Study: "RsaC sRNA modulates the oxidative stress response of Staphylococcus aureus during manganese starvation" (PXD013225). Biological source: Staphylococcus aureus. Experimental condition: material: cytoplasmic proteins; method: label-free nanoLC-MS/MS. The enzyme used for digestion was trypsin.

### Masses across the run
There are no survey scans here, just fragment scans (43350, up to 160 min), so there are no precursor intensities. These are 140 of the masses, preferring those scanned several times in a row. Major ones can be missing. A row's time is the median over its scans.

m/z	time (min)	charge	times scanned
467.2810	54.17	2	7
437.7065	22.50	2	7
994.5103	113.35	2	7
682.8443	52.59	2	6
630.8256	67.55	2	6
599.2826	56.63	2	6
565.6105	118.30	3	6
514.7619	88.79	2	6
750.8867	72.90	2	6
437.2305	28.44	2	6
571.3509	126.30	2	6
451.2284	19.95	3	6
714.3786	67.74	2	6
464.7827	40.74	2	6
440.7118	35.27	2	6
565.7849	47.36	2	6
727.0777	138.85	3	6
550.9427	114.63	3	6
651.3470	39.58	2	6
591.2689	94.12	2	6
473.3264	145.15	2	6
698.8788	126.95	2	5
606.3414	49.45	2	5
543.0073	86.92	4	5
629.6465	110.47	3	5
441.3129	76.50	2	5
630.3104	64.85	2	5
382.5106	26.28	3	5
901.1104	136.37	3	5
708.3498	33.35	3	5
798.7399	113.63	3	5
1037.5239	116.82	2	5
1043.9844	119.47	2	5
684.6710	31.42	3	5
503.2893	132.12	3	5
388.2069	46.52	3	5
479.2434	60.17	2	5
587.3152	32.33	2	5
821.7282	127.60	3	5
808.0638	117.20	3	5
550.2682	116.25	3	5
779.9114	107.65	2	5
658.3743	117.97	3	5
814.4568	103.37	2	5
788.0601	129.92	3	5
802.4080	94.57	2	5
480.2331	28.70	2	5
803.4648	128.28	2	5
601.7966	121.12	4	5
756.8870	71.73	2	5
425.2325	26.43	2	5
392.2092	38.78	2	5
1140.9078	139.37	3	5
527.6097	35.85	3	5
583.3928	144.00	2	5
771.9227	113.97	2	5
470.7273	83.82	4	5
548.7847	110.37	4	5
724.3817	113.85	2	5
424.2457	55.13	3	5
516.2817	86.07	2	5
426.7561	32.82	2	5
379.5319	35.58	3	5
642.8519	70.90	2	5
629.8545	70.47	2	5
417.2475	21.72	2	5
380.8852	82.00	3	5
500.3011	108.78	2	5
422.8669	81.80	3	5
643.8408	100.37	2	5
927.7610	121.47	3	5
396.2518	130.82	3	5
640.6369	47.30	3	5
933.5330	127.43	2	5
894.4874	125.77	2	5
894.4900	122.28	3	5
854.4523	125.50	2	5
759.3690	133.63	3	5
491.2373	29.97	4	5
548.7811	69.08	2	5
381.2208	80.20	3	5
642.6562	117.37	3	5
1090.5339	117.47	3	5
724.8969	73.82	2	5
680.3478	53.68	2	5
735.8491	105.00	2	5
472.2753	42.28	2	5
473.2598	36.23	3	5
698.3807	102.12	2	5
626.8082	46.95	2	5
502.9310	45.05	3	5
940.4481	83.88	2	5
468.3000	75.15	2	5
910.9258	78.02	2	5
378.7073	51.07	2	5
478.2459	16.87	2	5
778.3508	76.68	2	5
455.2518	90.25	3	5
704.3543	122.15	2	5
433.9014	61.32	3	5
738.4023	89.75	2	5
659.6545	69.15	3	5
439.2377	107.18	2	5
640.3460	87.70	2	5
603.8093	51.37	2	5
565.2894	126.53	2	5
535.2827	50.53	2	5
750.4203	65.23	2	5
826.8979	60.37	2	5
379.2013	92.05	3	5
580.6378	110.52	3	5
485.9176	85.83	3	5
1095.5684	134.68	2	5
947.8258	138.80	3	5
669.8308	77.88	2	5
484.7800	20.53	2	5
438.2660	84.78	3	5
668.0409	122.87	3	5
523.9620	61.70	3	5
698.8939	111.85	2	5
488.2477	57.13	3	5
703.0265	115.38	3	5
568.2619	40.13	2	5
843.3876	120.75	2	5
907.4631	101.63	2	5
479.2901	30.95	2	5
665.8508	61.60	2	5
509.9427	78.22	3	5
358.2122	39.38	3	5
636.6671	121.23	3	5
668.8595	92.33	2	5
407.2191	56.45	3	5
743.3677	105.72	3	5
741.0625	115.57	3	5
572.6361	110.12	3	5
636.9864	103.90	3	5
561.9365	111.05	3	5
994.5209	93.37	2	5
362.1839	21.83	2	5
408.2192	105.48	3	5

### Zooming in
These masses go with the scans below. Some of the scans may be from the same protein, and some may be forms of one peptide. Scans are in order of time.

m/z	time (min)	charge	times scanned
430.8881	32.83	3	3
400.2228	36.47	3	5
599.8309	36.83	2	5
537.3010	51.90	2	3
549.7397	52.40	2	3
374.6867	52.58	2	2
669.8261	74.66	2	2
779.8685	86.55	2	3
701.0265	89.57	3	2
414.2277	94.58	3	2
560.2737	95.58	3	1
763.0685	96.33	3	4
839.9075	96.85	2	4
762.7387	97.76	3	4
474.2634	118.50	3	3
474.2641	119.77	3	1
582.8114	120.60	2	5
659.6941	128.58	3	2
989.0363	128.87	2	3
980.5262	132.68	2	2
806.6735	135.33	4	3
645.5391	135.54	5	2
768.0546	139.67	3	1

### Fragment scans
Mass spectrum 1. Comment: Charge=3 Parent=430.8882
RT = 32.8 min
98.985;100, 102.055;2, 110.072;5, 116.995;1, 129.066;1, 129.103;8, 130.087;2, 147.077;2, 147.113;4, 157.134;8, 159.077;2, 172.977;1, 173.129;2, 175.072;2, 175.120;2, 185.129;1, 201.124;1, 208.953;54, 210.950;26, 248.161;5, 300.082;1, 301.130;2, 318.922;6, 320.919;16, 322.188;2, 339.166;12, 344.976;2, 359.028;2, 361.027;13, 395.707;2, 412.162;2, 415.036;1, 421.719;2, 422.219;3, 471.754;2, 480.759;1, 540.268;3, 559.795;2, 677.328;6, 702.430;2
Peak labels: none
Top candidate: no confident match

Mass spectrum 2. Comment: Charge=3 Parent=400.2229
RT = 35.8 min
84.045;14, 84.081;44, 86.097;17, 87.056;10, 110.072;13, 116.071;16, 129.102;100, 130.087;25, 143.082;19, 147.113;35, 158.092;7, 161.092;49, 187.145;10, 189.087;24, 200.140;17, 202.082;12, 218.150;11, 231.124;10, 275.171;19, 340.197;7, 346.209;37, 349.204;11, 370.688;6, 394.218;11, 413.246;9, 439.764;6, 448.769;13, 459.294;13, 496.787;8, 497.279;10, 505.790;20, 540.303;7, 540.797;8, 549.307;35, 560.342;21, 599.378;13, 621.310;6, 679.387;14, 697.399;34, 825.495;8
Peak labels:
147.113,y1
218.150,y2
275.171,y3
346.209,y4
459.294,y5
560.342,y6
697.399,y7
349.204,y7++
825.495,y8
448.769,y9++
505.790,y10++
549.307,y11++
189.087,b2
370.688,b7++
129.102,y1-H2O
130.087,y1-NH3
200.140,y2-H2O
679.387,y7-H2O
340.197,y7-H2O++
439.764,y9-H2O++
496.787,y10-H2O++
497.279,y10-NH3++
540.303,y11-H2O++
540.797,y11-NH3++
621.310,b6-H2O
161.092,a2
394.218,parent-H2O+++
202.082,int SN
84.081,immonium K-NH3
86.097,immonium L/I
87.056,immonium N
110.072,immonium H
Top candidate: TSNAKHTIAGAK
Reliability: near certain, 99%
Protein: Bifunctional purine biosynthesis protein PurH (purH, P67543)

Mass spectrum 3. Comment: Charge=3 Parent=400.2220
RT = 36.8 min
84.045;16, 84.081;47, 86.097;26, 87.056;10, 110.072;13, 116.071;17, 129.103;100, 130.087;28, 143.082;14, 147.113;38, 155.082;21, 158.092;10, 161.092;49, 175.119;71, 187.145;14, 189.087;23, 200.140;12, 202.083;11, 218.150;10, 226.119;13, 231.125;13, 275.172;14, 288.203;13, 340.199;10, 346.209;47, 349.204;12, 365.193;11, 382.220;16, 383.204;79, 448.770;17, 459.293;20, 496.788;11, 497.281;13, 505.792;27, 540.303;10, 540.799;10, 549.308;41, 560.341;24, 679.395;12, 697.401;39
The same precursor as scan 2. Shared peaks include scan 2's y4, y5, y6, y7, y7++, y9++, y10++ and y11++.
Peak labels:
147.113,y1
218.150,y2
275.172,y3
346.209,y4
459.293,y5
560.341,y6
697.401,y7
349.204,y7++
448.770,y9++
505.792,y10++
549.308,y11++
189.087,b2
129.103,y1-H2O
130.087,y1-NH3
200.140,y2-H2O
679.395,y7-H2O
340.199,y7-H2O++
496.788,y10-H2O++
497.281,y10-NH3++
540.303,y11-H2O++
540.799,y11-NH3++
161.092,a2
202.083,int SN
84.081,immonium K-NH3
86.097,immonium L/I
87.056,immonium N
110.072,immonium H
Top candidate: TSNAKHTIAGAK
Reliability: near certain, 99%
Protein: Bifunctional purine biosynthesis protein PurH (purH, P67543)

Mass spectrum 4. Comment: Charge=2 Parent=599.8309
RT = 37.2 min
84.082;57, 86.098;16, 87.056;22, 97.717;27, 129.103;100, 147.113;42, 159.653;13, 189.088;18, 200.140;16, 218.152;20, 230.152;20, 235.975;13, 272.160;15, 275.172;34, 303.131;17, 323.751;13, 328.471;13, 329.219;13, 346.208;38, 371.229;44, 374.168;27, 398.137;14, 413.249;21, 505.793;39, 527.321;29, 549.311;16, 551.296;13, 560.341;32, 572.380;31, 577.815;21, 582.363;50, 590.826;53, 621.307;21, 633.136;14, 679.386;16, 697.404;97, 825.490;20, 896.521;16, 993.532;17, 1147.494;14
Same neutral mass as scan 2, at another charge. Recurring here: that scan's y2, y3, y4, y6, y7, y8, y10++ and y11++.
Peak labels:
147.113,y1
218.152,y2
275.172,y3
346.208,y4
560.341,y6
697.404,y7
825.490,y8
413.249,y8++
896.521,y9
505.793,y10++
549.311,y11++
189.088,b2
303.131,b3
374.168,b4
129.103,y1-H2O
200.140,y2-H2O
272.160,y6-NH3++
679.386,y7-H2O
993.532,y10-NH3
621.307,b6-H2O
590.826,parent-H2O++
84.082,immonium K-NH3
86.098,immonium L/I
87.056,immonium N
Top candidate: TSNAKHTIAGAK
Reliability: near certain, 99%
Protein: Bifunctional purine biosynthesis protein PurH (purH, P67543)

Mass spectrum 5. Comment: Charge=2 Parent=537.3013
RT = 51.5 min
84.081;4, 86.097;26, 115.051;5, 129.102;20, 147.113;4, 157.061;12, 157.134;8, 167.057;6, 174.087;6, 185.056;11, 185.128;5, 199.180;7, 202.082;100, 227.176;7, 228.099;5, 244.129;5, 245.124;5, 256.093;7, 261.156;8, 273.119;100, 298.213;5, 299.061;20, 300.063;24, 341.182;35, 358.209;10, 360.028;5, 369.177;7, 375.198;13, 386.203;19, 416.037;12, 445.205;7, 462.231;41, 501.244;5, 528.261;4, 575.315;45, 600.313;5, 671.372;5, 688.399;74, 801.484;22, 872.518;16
Peak labels:
147.113,y1
261.156,y2
375.198,y3
462.231,y4
575.315,y5
688.399,y6
801.484,y7
872.518,y8
202.082,b2
273.119,b3
386.203,b4
129.102,y1-H2O
244.129,y2-NH3
445.205,y4-NH3
671.372,y6-NH3
185.056,b2-NH3
256.093,b3-NH3
369.177,b4-NH3
174.087,a2
245.124,a3
358.209,a4
157.134,int AI-CO
185.128,int AI
199.180,int II-CO
227.176,int II
298.213,int AII
84.081,immonium K-NH3
86.097,immonium L/I
Top candidate: SNAIILSNNK
Reliability: near certain, 99%
Protein: Bifunctional purine biosynthesis protein PurH (purH, P67543)

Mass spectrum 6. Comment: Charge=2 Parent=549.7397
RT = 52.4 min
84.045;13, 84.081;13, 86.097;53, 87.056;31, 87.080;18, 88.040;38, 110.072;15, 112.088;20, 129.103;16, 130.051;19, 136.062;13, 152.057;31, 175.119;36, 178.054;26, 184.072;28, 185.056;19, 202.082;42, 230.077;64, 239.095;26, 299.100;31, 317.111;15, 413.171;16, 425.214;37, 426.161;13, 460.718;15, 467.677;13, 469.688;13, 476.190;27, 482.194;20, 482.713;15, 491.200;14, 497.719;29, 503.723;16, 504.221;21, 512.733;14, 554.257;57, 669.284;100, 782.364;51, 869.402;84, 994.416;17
Peak labels:
175.119,y1
425.214,y3
554.257,y4
669.284,y5
782.364,y6
869.402,y7
230.077,b2
317.111,b3
299.100,b3-H2O
413.171,b4-NH3
87.056,a1
202.082,a2
84.045,immonium E-H2O
86.097,immonium L/I
88.040,immonium D
112.088,immonium R-NH3
Top candidate: NDSLDESYR
Reliability: near certain, 99%
Protein: Bifunctional purine biosynthesis protein PurH (purH, P67543)

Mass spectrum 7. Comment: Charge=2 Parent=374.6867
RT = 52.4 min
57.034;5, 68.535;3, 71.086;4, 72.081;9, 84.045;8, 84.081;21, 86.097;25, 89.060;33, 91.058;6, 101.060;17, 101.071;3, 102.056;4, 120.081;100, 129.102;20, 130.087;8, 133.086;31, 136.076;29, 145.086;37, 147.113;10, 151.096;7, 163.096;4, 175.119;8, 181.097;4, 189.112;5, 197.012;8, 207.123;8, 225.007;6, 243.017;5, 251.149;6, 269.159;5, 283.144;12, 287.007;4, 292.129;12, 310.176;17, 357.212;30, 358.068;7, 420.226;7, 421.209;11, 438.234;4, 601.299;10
Peak labels: none
Top candidate: none found

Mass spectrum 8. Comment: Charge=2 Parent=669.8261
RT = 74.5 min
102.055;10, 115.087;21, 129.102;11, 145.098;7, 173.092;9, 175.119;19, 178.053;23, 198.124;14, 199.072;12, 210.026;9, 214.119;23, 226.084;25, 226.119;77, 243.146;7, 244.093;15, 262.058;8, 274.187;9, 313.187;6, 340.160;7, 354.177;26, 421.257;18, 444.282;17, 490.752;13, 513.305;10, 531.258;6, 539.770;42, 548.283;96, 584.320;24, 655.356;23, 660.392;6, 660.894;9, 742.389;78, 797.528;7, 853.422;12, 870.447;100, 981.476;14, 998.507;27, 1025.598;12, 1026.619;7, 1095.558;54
Peak labels:
175.119,y1
274.187,y2
421.257,y3
584.320,y4
655.356,y5
742.389,y6
870.447,y7
998.507,y8
1095.558,y9
548.283,y9++
244.093,b2
853.422,y7-NH3
981.476,y8-NH3
490.752,y8-H2O++
539.770,y9-NH3++
226.084,b2-H2O
102.055,a1
198.124,int PQ-CO
226.119,int PQ
340.160,int NPQ
354.177,int PQQ
Top candidate: ENPQQSAYFVR
Reliability: near certain, 99%
Protein: Bifunctional purine biosynthesis protein PurH (purH, P67543)

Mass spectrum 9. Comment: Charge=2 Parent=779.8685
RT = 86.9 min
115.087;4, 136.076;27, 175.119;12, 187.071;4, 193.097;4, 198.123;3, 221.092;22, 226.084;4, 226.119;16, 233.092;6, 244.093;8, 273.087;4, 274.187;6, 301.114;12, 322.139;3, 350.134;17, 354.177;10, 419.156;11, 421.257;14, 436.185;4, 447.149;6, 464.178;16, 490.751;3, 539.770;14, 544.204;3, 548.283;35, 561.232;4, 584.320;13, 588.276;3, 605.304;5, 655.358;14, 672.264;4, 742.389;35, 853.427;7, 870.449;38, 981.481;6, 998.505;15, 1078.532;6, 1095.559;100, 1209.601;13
Against scan 8, this peptide measures about 220.08 Da heavier. Shared peaks include scan 8's y3, y4, y5, y6, y7, y8, y9 and y9++. Shifted by that mass: that scan's b2 to 464.178 (b4 here).
Peak labels:
175.119,y1
274.187,y2
421.257,y3
584.320,y4
655.358,y5
742.389,y6
870.449,y7
998.505,y8
1095.559,y9
548.283,y9++
1209.601,y10
605.304,y10++
221.092,b2
350.134,b3
464.178,b4
561.232,b5
853.427,y7-NH3
981.481,y8-NH3
490.751,y8-H2O++
1078.532,y9-NH3
539.770,y9-NH3++
447.149,b4-NH3
544.204,b5-NH3
672.264,b6-NH3
193.097,a2
322.139,a3
436.185,a4
187.071,int GE
198.123,int PQ-CO
226.084,int EN-H2O
226.119,int PQ
244.093,int EN
301.114,int GEN
354.177,int PQQ
136.076,immonium Y
Top candidate: YGENPQQSAYFVR
Reliability: near certain, 99%
Protein: Bifunctional purine biosynthesis protein PurH (purH, P67543)

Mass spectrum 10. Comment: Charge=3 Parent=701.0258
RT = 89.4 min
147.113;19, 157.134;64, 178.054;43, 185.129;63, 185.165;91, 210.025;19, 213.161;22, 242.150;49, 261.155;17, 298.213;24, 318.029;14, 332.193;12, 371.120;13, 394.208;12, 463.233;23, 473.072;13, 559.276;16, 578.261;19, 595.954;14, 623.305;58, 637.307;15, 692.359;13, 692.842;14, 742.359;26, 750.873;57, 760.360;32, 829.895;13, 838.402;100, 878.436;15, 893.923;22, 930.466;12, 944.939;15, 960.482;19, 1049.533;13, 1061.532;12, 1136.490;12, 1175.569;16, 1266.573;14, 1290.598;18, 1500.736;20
Peak labels:
147.113,y1
261.155,y2
332.193,y3
463.233,y4
578.261,y5
1136.490,y10
838.402,y16++
185.129,b2
298.213,b3
760.360,y7-H2O
829.895,y16-NH3++
893.923,y17-NH3++
157.134,a2
Top candidate: AIIQPGGSIKDQDSIDMANK
Reliability: very likely, 90%
Protein: Bifunctional purine biosynthesis protein PurH (purH, P67543)
Another precursor seems to contribute: IVDGSEPLDNTSIHPESYK (3+), giving b2 213.161, y5 623.305, y8 960.482, y9 1061.532, y10 1175.569, y11 1290.598, y13 1500.736

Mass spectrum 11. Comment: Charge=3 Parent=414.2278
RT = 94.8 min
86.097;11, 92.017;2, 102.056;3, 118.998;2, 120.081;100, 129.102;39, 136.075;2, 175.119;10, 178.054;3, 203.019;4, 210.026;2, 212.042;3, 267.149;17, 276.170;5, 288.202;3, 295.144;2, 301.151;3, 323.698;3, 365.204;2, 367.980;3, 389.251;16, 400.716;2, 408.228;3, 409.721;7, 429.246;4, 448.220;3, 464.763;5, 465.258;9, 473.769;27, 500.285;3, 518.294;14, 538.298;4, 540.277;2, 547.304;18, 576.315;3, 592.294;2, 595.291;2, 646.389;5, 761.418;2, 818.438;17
Peak labels:
175.119,y1
288.202,y2
389.251,y3
518.294,y4
646.389,y5
323.698,y5++
761.418,y6
818.438,y7
409.721,y7++
473.769,y8++
547.304,y9++
365.204,y9+++
295.144,b2
595.291,b5
500.285,y4-H2O
400.716,y7-H2O++
464.763,y8-H2O++
465.258,y8-NH3++
538.298,y9-H2O++
267.149,a2
408.228,parent-H2O+++
276.170,int FK
301.151,int KGD
429.246,int KGDK
448.220,int FKGD
86.097,immonium L/I
102.056,immonium E
120.081,immonium F
Top candidate: FFKGDKETLR
Reliability: near certain, 99%
Protein: Bifunctional purine biosynthesis protein PurH (purH, P67543)

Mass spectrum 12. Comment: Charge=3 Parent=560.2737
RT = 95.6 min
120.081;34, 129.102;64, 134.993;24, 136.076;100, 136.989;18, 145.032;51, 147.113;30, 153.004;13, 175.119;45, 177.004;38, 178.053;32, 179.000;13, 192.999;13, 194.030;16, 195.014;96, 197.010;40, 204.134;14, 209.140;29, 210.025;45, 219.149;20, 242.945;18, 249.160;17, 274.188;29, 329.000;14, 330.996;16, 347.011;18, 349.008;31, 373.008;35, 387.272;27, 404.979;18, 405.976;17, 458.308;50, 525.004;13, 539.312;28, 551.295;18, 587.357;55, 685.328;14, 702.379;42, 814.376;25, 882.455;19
Peak labels:
175.119,y1
274.188,y2
387.272,y3
458.308,y4
587.357,y5
702.379,y6
685.328,b6
814.376,b7
219.149,a2
120.081,immonium F
136.076,immonium Y
Top candidate: VFEHTAEYDEAIVR
Reliability: near certain, 99%
Protein: Bifunctional purine biosynthesis protein PurH (purH, P67543)

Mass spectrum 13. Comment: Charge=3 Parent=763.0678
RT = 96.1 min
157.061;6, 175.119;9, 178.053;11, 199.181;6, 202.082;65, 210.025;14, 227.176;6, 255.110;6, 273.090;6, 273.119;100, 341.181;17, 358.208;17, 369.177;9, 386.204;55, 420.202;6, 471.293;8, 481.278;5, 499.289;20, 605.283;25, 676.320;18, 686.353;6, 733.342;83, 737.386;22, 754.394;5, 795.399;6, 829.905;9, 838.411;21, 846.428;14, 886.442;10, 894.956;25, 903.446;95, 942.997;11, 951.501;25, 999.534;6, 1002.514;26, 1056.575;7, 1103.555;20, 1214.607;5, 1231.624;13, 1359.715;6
Compared with scan 5, this peptide measures about 1213.59 Da heavier. The peaks in common include scan 5's b2, b3 and b4.
Peak labels:
175.119,y1
420.202,y3
605.283,y5
676.320,y6
733.342,y7
846.428,y8
903.446,y9
1002.514,y10
1103.555,y11
1231.624,y12
1359.715,y13
737.386,y14++
838.411,y16++
894.956,y17++
951.501,y18++
202.082,b2
273.119,b3
386.204,b4
499.289,b5
1056.575,b10
1214.607,y12-NH3
829.905,y16-NH3++
886.442,y17-NH3++
999.534,y19-NH3++
255.110,b3-H2O
369.177,b4-NH3
481.278,b5-H2O
358.208,a4
471.293,a5
199.181,int II-CO
227.176,int II
Top candidate: SNAIILSN(deam)NKQTVGIGAGQMNR
Reliability: very likely, 90%
Close rivals: SNAIILSNN(deam)KQTVGIGAGQMNR - long shot, 5%
These differ only in where the modification sits.
Protein: Bifunctional purine biosynthesis protein PurH (purH, P67543)

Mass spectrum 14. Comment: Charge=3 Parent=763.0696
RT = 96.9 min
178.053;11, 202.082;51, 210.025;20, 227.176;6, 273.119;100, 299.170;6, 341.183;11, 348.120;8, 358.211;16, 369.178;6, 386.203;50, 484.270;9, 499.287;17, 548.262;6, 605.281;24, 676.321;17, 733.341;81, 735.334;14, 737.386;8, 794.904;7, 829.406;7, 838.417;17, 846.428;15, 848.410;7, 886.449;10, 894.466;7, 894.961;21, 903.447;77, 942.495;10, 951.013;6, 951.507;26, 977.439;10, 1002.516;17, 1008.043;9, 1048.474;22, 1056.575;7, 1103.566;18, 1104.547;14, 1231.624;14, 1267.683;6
The same precursor as scan 13. The peaks in common include that scan's y9, y10, y11, y12, y14++, y16++, y17++ and y18++.
Peak labels:
548.262,y4
605.281,y5
676.321,y6
733.341,y7
846.428,y8
903.447,y9
1002.516,y10
1103.566,y11
1231.624,y12
737.386,y14++
794.904,y15++
838.417,y16++
894.961,y17++
951.507,y18++
1008.043,y19++
202.082,b2
273.119,b3
386.203,b4
499.287,b5
1056.575,b10
829.406,y8-NH3
886.449,y17-NH3++
942.495,y18-H2O++
369.178,b4-NH3
1267.683,b12-H2O
358.211,a4
227.176,int II
299.170,int NAI
Top candidate: SNAIILSN(deam)NKQTVGIGAGQMNR
Reliability: very likely, 90%
Close rivals: SNAIILSNN(deam)KQTVGIGAGQMNR - long shot, 5%
These differ only in where the modification sits.
Protein: Bifunctional purine biosynthesis protein PurH (purH, P67543)

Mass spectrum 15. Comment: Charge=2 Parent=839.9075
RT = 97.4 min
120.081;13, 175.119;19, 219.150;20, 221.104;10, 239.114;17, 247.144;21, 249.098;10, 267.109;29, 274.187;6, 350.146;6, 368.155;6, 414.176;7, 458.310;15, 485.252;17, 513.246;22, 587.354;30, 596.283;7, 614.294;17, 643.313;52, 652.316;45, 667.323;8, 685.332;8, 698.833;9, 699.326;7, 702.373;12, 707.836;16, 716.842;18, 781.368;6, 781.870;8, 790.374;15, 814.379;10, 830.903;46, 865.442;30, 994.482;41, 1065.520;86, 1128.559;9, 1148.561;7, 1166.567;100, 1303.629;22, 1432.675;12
Same neutral mass as scan 12, in a different charge state, but 2 min later. Shared peaks include that scan's b6, b7, y1, y2, y4, y5 and y6.
Peak labels:
175.119,y1
274.187,y2
458.310,y4
587.354,y5
702.373,y6
865.442,y7
994.482,y8
1065.520,y9
1166.567,y10
1303.629,y11
652.316,y11++
1432.675,y12
716.842,y12++
790.374,y13++
247.144,b2
513.246,b4
614.294,b5
685.332,b6
814.379,b7
1148.561,y10-H2O
643.313,y11-H2O++
707.836,y12-H2O++
781.368,y13-H2O++
596.283,b5-H2O
667.323,b6-H2O
219.150,a2
485.252,a4
830.903,parent-H2O++
221.104,int HT-H2O
239.114,int HT
249.098,int EH-H2O
267.109,int EH
350.146,int EHT-H2O
368.155,int EHT
414.176,int FEH
120.081,immonium F
781.870,y13-H2O++ isotope
Top candidate: VFEHTAEYDEAIVR
Reliability: near certain, 99%
Protein: Bifunctional purine biosynthesis protein PurH (purH, P67543)

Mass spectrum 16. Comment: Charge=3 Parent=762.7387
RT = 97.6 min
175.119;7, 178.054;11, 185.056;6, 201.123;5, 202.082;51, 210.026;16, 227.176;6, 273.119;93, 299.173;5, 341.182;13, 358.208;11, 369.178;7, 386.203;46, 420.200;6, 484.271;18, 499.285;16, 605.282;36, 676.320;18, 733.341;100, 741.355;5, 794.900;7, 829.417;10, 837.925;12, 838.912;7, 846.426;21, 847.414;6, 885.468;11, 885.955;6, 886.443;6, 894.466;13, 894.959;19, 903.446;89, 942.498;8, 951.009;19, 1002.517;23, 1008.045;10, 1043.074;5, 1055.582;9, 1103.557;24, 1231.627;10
Compared with scan 13, the neutral mass is about 0.99 Da lighter. Shared peaks include that scan's y5, y6, y7, y8, y9, y10, y11 and y12. Shifted by that mass, divided by the ion's charge: that scan's b10 to 1055.582, y16++ to 837.925, y17++ to 894.466, y18++ to 951.009.
Peak labels:
175.119,y1
420.200,y3
605.282,y5
676.320,y6
733.341,y7
846.426,y8
903.446,y9
1002.517,y10
1103.557,y11
1231.627,y12
837.925,y16++
894.466,y17++
951.009,y18++
1043.074,y20++
202.082,b2
273.119,b3
386.203,b4
499.285,b5
1055.582,b10
829.417,y16-NH3++
885.468,y17-H2O++
885.955,y17-NH3++
942.498,y18-NH3++
185.056,b2-NH3
369.178,b4-NH3
358.208,a4
201.123,int LS
227.176,int II
299.173,int NAI
894.959,y17++ isotope
Top candidate: SNAIILSNNKQTVGIGAGQMNR
Reliability: near certain, 99%
Protein: Bifunctional purine biosynthesis protein PurH (purH, P67543)

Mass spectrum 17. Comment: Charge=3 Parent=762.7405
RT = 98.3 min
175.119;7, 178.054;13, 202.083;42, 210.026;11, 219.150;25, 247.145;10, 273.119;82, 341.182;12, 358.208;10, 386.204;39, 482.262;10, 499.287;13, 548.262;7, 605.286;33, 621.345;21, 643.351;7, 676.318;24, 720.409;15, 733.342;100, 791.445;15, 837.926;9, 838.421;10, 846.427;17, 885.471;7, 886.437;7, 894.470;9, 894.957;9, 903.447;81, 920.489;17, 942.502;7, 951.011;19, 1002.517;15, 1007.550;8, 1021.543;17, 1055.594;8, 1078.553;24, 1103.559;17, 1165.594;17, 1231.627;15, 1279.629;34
The same precursor as scan 16. Recurring here: scan 16's y8, y9, y10, y11, y12, y16++, y17++ and y18++.
Peak labels:
175.119,y1
548.262,y4
605.286,y5
676.318,y6
733.342,y7
846.427,y8
903.447,y9
1002.517,y10
1103.559,y11
1231.627,y12
837.926,y16++
894.470,y17++
951.011,y18++
1007.550,y19++
202.083,b2
273.119,b3
386.204,b4
499.287,b5
1055.594,b10
885.471,y17-H2O++
942.502,y18-NH3++
482.262,b5-NH3
358.208,a4
838.421,y16++ isotope
Top candidate: SNAIILSNNKQTVGIGAGQMNR
Reliability: near certain, 99%
Protein: Bifunctional purine biosynthesis protein PurH (purH, P67543)
Another precursor seems to contribute: FVNSGTEAVMTTIR (2+), giving b2 247.145, y5 621.345, y6 720.409, y7 791.445, y8 920.489, y9 1021.543, y10 1078.553, y11 1165.594, y12 1279.629

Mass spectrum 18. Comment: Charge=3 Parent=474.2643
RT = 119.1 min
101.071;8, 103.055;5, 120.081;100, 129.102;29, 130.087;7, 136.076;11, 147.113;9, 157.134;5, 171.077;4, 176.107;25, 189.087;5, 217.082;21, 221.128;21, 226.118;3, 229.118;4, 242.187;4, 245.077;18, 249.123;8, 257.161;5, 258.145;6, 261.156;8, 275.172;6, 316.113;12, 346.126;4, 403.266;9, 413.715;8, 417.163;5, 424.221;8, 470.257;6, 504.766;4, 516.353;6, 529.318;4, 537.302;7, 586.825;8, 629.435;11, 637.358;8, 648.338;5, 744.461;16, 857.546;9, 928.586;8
Peak labels:
147.113,y1
275.172,y2
403.266,y3
516.353,y4
629.435,y5
744.461,y6
857.546,y7
928.586,y8
529.318,y9++
586.825,y10++
637.358,y11++
249.123,b2
129.102,y1-H2O
130.087,y1-NH3
257.161,y2-H2O
258.145,y2-NH3
221.128,a2
189.087,int TD-CO
217.082,int TD
229.118,int LD
242.187,int LK
245.077,int DE
316.113,int DEA
346.126,int TDE
417.163,int TDEA
101.071,immonium Q
120.081,immonium F
Top candidate: FTDEALDILKQK
Reliability: very likely, 90%
Protein: Bifunctional purine biosynthesis protein PurH (purH, P67543)

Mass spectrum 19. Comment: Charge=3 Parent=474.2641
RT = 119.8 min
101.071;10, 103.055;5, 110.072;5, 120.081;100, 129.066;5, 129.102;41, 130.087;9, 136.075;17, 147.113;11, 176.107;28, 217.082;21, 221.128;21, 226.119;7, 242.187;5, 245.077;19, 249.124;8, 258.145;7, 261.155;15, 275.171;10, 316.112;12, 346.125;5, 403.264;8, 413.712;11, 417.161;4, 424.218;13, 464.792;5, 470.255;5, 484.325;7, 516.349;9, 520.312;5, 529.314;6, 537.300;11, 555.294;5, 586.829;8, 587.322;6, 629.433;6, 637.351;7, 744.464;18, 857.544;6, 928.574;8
The same precursor as scan 18. The peaks in common include that scan's y4, y5, y6, y7, y8, y9++, y10++ and y11++.
Peak labels:
147.113,y1
275.171,y2
403.264,y3
516.349,y4
629.433,y5
744.464,y6
857.544,y7
928.574,y8
464.792,y8++
529.314,y9++
586.829,y10++
637.351,y11++
249.124,b2
129.102,y1-H2O
130.087,y1-NH3
258.145,y2-NH3
520.312,y9-H2O++
221.128,a2
217.082,int TD
242.187,int LK
245.077,int DE
316.112,int DEA
346.125,int TDE
417.161,int TDEA
101.071,immonium Q
120.081,immonium F
Top candidate: FTDEALDILKQK
Reliability: very likely, 90%
Protein: Bifunctional purine biosynthesis protein PurH (purH, P67543)

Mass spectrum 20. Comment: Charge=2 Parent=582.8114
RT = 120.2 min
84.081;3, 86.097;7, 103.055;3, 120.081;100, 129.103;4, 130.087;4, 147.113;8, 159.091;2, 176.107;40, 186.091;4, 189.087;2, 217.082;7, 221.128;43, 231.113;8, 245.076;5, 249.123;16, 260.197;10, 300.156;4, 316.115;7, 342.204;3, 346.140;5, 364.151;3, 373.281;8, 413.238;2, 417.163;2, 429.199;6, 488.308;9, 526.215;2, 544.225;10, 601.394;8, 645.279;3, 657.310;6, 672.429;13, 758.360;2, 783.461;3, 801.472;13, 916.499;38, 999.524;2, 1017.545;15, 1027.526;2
Relative to scan 19, the neutral mass is about 256.16 Da lighter. Shared peaks include scan 19's b2 and y1. Shifted by that mass: that scan's y6 to 488.308 (y4 here), y7 to 601.394 (y5 here).
Peak labels:
147.113,y1
260.197,y2
373.281,y3
488.308,y4
601.394,y5
672.429,y6
801.472,y7
916.499,y8
1017.545,y9
249.123,b2
364.151,b3
129.103,y1-H2O
130.087,y1-NH3
783.461,y7-H2O
231.113,b2-H2O
346.140,b3-H2O
221.128,a2
189.087,int TD-CO
217.082,int TD
245.076,int DE
300.156,int ALD
316.115,int DEA
342.204,int LDI
413.238,int ALDI
417.163,int TDEA
429.199,int DEAL
84.081,immonium K-NH3
86.097,immonium L/I
120.081,immonium F
Top candidate: FTDEALDILK
Reliability: near certain, 99%
Protein: Bifunctional purine biosynthesis protein PurH (purH, P67543)

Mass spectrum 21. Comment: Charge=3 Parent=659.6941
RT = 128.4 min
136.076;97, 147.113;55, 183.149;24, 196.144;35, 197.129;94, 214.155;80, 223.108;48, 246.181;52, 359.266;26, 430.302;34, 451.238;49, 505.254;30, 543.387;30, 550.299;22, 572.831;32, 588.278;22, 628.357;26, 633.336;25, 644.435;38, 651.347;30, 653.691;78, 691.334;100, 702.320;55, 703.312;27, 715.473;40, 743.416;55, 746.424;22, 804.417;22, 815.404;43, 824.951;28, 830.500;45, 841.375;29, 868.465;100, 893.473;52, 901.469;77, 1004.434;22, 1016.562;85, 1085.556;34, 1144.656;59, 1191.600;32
Peak labels:
147.113,y1
246.181,y2
359.266,y3
430.302,y4
543.387,y5
644.435,y6
715.473,y7
830.500,y8
1016.562,y10
1144.656,y11
572.831,y11++
743.416,y14++
824.951,y15++
550.299,y15+++
868.465,y16++
588.278,b5-H2O
702.320,b6-H2O
703.312,b6-NH3
815.404,b7-H2O
214.155,a2
653.691,parent-H2O+++
136.076,immonium Y
Top candidate: QLSYNNIKDADATLALVK
Reliability: near certain, 99%
Protein: Bifunctional purine biosynthesis protein PurH (purH, P67543)

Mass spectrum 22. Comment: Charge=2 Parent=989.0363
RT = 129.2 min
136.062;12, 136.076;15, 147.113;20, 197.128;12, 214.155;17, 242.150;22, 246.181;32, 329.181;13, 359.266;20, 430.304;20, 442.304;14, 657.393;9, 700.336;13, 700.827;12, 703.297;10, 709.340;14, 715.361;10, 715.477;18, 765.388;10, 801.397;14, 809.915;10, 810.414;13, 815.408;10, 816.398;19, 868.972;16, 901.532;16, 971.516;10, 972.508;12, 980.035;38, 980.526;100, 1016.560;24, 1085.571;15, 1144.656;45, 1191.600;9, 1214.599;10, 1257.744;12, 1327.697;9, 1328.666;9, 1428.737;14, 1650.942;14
The same neutral mass as scan 21, at another charge. Recurring here: scan 21's y1, y2, y3, y4, y7, y10 and y11.
Peak labels:
147.113,y1
246.181,y2
359.266,y3
430.304,y4
715.477,y7
901.532,y9
1016.560,y10
1144.656,y11
1257.744,y12
242.150,b2
329.181,b3
809.915,b15++
703.297,b6-NH3
815.408,b7-H2O
816.398,b7-NH3
709.340,b13-NH3++
765.388,b14-H2O++
801.397,b15-NH3++
214.155,a2
980.035,parent-H2O++
980.526,parent-NH3++
136.076,immonium Y
810.414,b15++ isotope
Top candidate: QLSYNNIKDADATLALVK
Reliability: near certain, 99%
Protein: Bifunctional purine biosynthesis protein PurH (purH, P67543)

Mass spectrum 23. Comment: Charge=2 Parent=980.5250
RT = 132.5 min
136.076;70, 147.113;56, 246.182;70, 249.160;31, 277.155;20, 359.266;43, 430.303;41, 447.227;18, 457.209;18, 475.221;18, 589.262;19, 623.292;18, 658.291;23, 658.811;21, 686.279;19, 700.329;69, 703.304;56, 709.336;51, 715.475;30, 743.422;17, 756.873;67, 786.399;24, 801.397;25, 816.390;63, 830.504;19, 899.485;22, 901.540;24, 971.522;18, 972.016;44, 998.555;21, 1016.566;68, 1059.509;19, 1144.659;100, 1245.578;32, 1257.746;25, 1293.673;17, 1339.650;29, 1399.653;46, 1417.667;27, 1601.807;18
Compared with scan 22, this peptide measures about 17.02 Da lighter. The peaks in common include that scan's y2, y3, y4, y7, y9, y10, y11 and y12. Moved by the same mass, divided by the ion's charge: that scan's b15++ to 801.397.
Peak labels:
147.113,y1
246.182,y2
359.266,y3
430.303,y4
715.475,y7
830.504,y8
901.540,y9
1016.566,y10
1144.659,y11
1257.746,y12
743.422,y14++
475.221,b4
589.262,b5
703.304,b6
816.390,b7
1059.509,b9
1245.578,b11
623.292,b11++
658.811,b12++
1417.667,b13
709.336,b13++
801.397,b15++
998.555,y10-H2O
457.209,b4-H2O
686.279,b6-NH3
1399.653,b13-H2O
700.329,b13-H2O++
756.873,b14-H2O++
447.227,a4
971.522,parent-H2O++
972.016,parent-NH3++
136.076,immonium Y
Top candidate: (pyro)-QLSYNNIKDADATLALVK
Reliability: near certain, 99%
Protein: Bifunctional purine biosynthesis protein PurH (purH, P67543)

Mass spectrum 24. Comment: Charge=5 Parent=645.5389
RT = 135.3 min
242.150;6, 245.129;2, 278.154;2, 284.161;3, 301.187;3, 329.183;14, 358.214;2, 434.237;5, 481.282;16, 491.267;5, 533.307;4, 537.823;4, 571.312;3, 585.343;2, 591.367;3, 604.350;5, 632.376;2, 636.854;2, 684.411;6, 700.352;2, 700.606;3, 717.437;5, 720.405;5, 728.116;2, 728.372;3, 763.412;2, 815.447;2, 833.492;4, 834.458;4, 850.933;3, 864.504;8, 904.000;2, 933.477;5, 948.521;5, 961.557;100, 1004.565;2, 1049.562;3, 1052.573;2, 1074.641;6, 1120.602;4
Peak labels:
434.237,y4
533.307,y5
632.376,y6
763.412,y7
834.458,y8
1004.565,y10
571.312,y11++
850.933,y16++
933.477,y27+++
Top candidate: AIIQPGGSIKDQDSIDMANKHGIAMVVTGTR
Reliability: very likely, 90%
Protein: Bifunctional purine biosynthesis protein PurH (purH, P67543)

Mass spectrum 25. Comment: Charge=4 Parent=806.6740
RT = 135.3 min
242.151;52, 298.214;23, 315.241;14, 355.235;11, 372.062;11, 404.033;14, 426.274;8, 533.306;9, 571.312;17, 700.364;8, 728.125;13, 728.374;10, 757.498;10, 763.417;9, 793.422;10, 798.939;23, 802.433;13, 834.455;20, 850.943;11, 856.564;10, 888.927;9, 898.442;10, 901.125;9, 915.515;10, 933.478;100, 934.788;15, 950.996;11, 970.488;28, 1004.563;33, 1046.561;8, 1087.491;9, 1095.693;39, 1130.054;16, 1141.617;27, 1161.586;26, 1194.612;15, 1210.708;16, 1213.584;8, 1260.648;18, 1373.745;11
The same neutral mass as scan 24, at another charge and at about the same time. Shared peaks include that scan's y5, y7, y8, y10, y11++, y16++ and y27+++.
Peak labels:
533.306,y5
763.417,y7
834.455,y8
1004.563,y10
1141.617,y11
571.312,y11++
793.422,y15++
850.943,y16++
950.996,y18++
1130.054,y21++
901.125,y26+++
933.478,y27+++
298.214,b3
426.274,b4
242.151,int IQ
355.235,int IIQ
Top candidate: AIIQPGGSIKDQDSIDMANKHGIAMVVTGTR
Reliability: very likely, 90%
Protein: Bifunctional purine biosynthesis protein PurH (purH, P67543)

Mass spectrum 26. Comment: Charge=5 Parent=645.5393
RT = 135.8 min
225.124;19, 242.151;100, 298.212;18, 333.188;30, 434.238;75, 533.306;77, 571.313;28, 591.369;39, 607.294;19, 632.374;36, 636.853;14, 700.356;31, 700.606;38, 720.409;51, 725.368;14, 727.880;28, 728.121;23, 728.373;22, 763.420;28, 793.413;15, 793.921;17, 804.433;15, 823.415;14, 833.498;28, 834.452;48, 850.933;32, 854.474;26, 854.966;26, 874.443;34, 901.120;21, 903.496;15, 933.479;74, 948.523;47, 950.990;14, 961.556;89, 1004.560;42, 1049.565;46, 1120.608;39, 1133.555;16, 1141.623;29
Same precursor as scan 24 and at about the same time. Shared peaks include that scan's y5, y6, y7, y8, y10, y11++, y16++ and y27+++.
Peak labels:
333.188,y3
434.238,y4
533.306,y5
632.374,y6
763.420,y7
834.452,y8
1004.560,y10
1141.623,y11
571.313,y11++
793.413,y15++
850.933,y16++
950.990,y18++
901.120,y26+++
933.479,y27+++
298.212,b3
242.151,int IQ
793.921,y15++ isotope
Top candidate: AIIQPGGSIKDQDSIDMANKHGIAMVVTGTR
Reliability: very likely, 90%
Protein: Bifunctional purine biosynthesis protein PurH (purH, P67543)

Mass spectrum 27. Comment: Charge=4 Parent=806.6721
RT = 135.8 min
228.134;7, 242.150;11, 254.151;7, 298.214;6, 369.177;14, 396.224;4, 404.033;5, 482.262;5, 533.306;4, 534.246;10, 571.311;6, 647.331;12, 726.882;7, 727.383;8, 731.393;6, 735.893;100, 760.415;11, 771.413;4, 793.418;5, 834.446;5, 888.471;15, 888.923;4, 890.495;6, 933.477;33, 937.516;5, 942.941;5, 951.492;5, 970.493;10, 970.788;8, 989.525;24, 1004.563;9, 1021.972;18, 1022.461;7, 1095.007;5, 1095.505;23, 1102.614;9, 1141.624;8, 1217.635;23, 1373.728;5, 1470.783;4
Same neutral mass as scan 26, in a different charge state and at about the same time. Recurring here: scan 26's b3, y5, y8, y10, y11, y11++, y15++ and y27+++.
Peak labels:
533.306,y5
834.446,y8
1004.563,y10
1141.624,y11
571.311,y11++
793.418,y15++
933.477,y27+++
298.214,b3
Top candidate: AIIQPGGSIKDQDSIDMANKHGIAMVVTGTR
Reliability: toss-up, 60%
Close rivals: none of these - toss-up, 40%
Protein: Bifunctional purine biosynthesis protein PurH (purH, P67543), if the peptide is right

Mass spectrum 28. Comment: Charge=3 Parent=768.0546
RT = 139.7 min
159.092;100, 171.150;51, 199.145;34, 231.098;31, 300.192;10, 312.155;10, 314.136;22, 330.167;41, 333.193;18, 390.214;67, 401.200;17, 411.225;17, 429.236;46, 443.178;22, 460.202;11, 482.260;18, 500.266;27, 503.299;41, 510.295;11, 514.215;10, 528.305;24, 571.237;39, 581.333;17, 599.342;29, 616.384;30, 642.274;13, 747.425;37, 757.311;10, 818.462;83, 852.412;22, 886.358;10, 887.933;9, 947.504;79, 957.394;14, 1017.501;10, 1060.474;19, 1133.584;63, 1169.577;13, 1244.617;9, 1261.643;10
Peak labels:
333.193,y2
390.214,y3
503.299,y4
616.384,y5
747.425,y6
818.462,y7
947.504,y8
1133.584,y9
1261.643,y10
852.412,y14++
887.933,y15++
199.145,b2
300.192,b3
429.236,b4
528.305,b5
599.342,b6
1169.577,b11
1244.617,y10-NH3
411.225,b4-H2O
510.295,b5-H2O
581.333,b6-H2O
171.150,a2
231.098,int TE
312.155,int VTE-H2O
314.136,int PTD
330.167,int VTE
443.178,int PTDE
571.237,int PTDEQ
159.092,immonium W
Top candidate: VVTEVAPTDEQWEAMLLGWK
Reliability: near certain, 99%
Protein: Bifunctional purine biosynthesis protein PurH (purH, P67543)

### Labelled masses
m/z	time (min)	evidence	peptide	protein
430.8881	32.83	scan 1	unknown	-
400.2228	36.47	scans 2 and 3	TSNAKHTIAGAK	purH
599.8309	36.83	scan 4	TSNAKHTIAGAK	purH
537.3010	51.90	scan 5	SNAIILSNNK	purH
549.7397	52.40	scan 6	NDSLDESYR	purH
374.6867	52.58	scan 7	unknown	-
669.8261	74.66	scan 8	ENPQQSAYFVR	purH
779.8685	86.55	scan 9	YGENPQQSAYFVR	purH
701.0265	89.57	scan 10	AIIQPGGSIKDQDSIDMANK	purH
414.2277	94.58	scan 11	FFKGDKETLR	purH
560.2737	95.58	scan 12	VFEHTAEYDEAIVR	purH
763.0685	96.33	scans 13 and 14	SNAIILSN(deam)NKQTVGIGAGQMNR (site uncertain)	purH
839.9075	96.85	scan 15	VFEHTAEYDEAIVR	purH
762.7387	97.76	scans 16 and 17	SNAIILSNNKQTVGIGAGQMNR	purH
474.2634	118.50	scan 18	FTDEALDILKQK	purH
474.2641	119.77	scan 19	FTDEALDILKQK	purH
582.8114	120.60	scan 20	FTDEALDILK	purH
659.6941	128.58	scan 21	QLSYNNIKDADATLALVK	purH
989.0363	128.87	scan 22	QLSYNNIKDADATLALVK	purH
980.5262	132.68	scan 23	(pyro)-QLSYNNIKDADATLALVK	purH
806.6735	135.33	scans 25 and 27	AIIQPGGSIKDQDSIDMANKHGIAMVVTGTR	purH
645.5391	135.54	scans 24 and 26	AIIQPGGSIKDQDSIDMANKHGIAMVVTGTR	purH
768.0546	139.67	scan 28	VVTEVAPTDEQWEAMLLGWK	purH

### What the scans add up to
- Scans 2, 3, 4, 5, 6, 8, 9, 10, 11, 12, 13, 14, 15, 16, 17, 18, 19, 20, 21, 22, 23, 24, 25, 26 and 28: 14 peptides of Bifunctional purine biosynthesis protein PurH (purH, P67543). These scans cover residues 158-166, 173-221, 227-244, 315-326, 369-388, 395-416 and 458-488 of its 492 residues. Scan 27 may belong here too.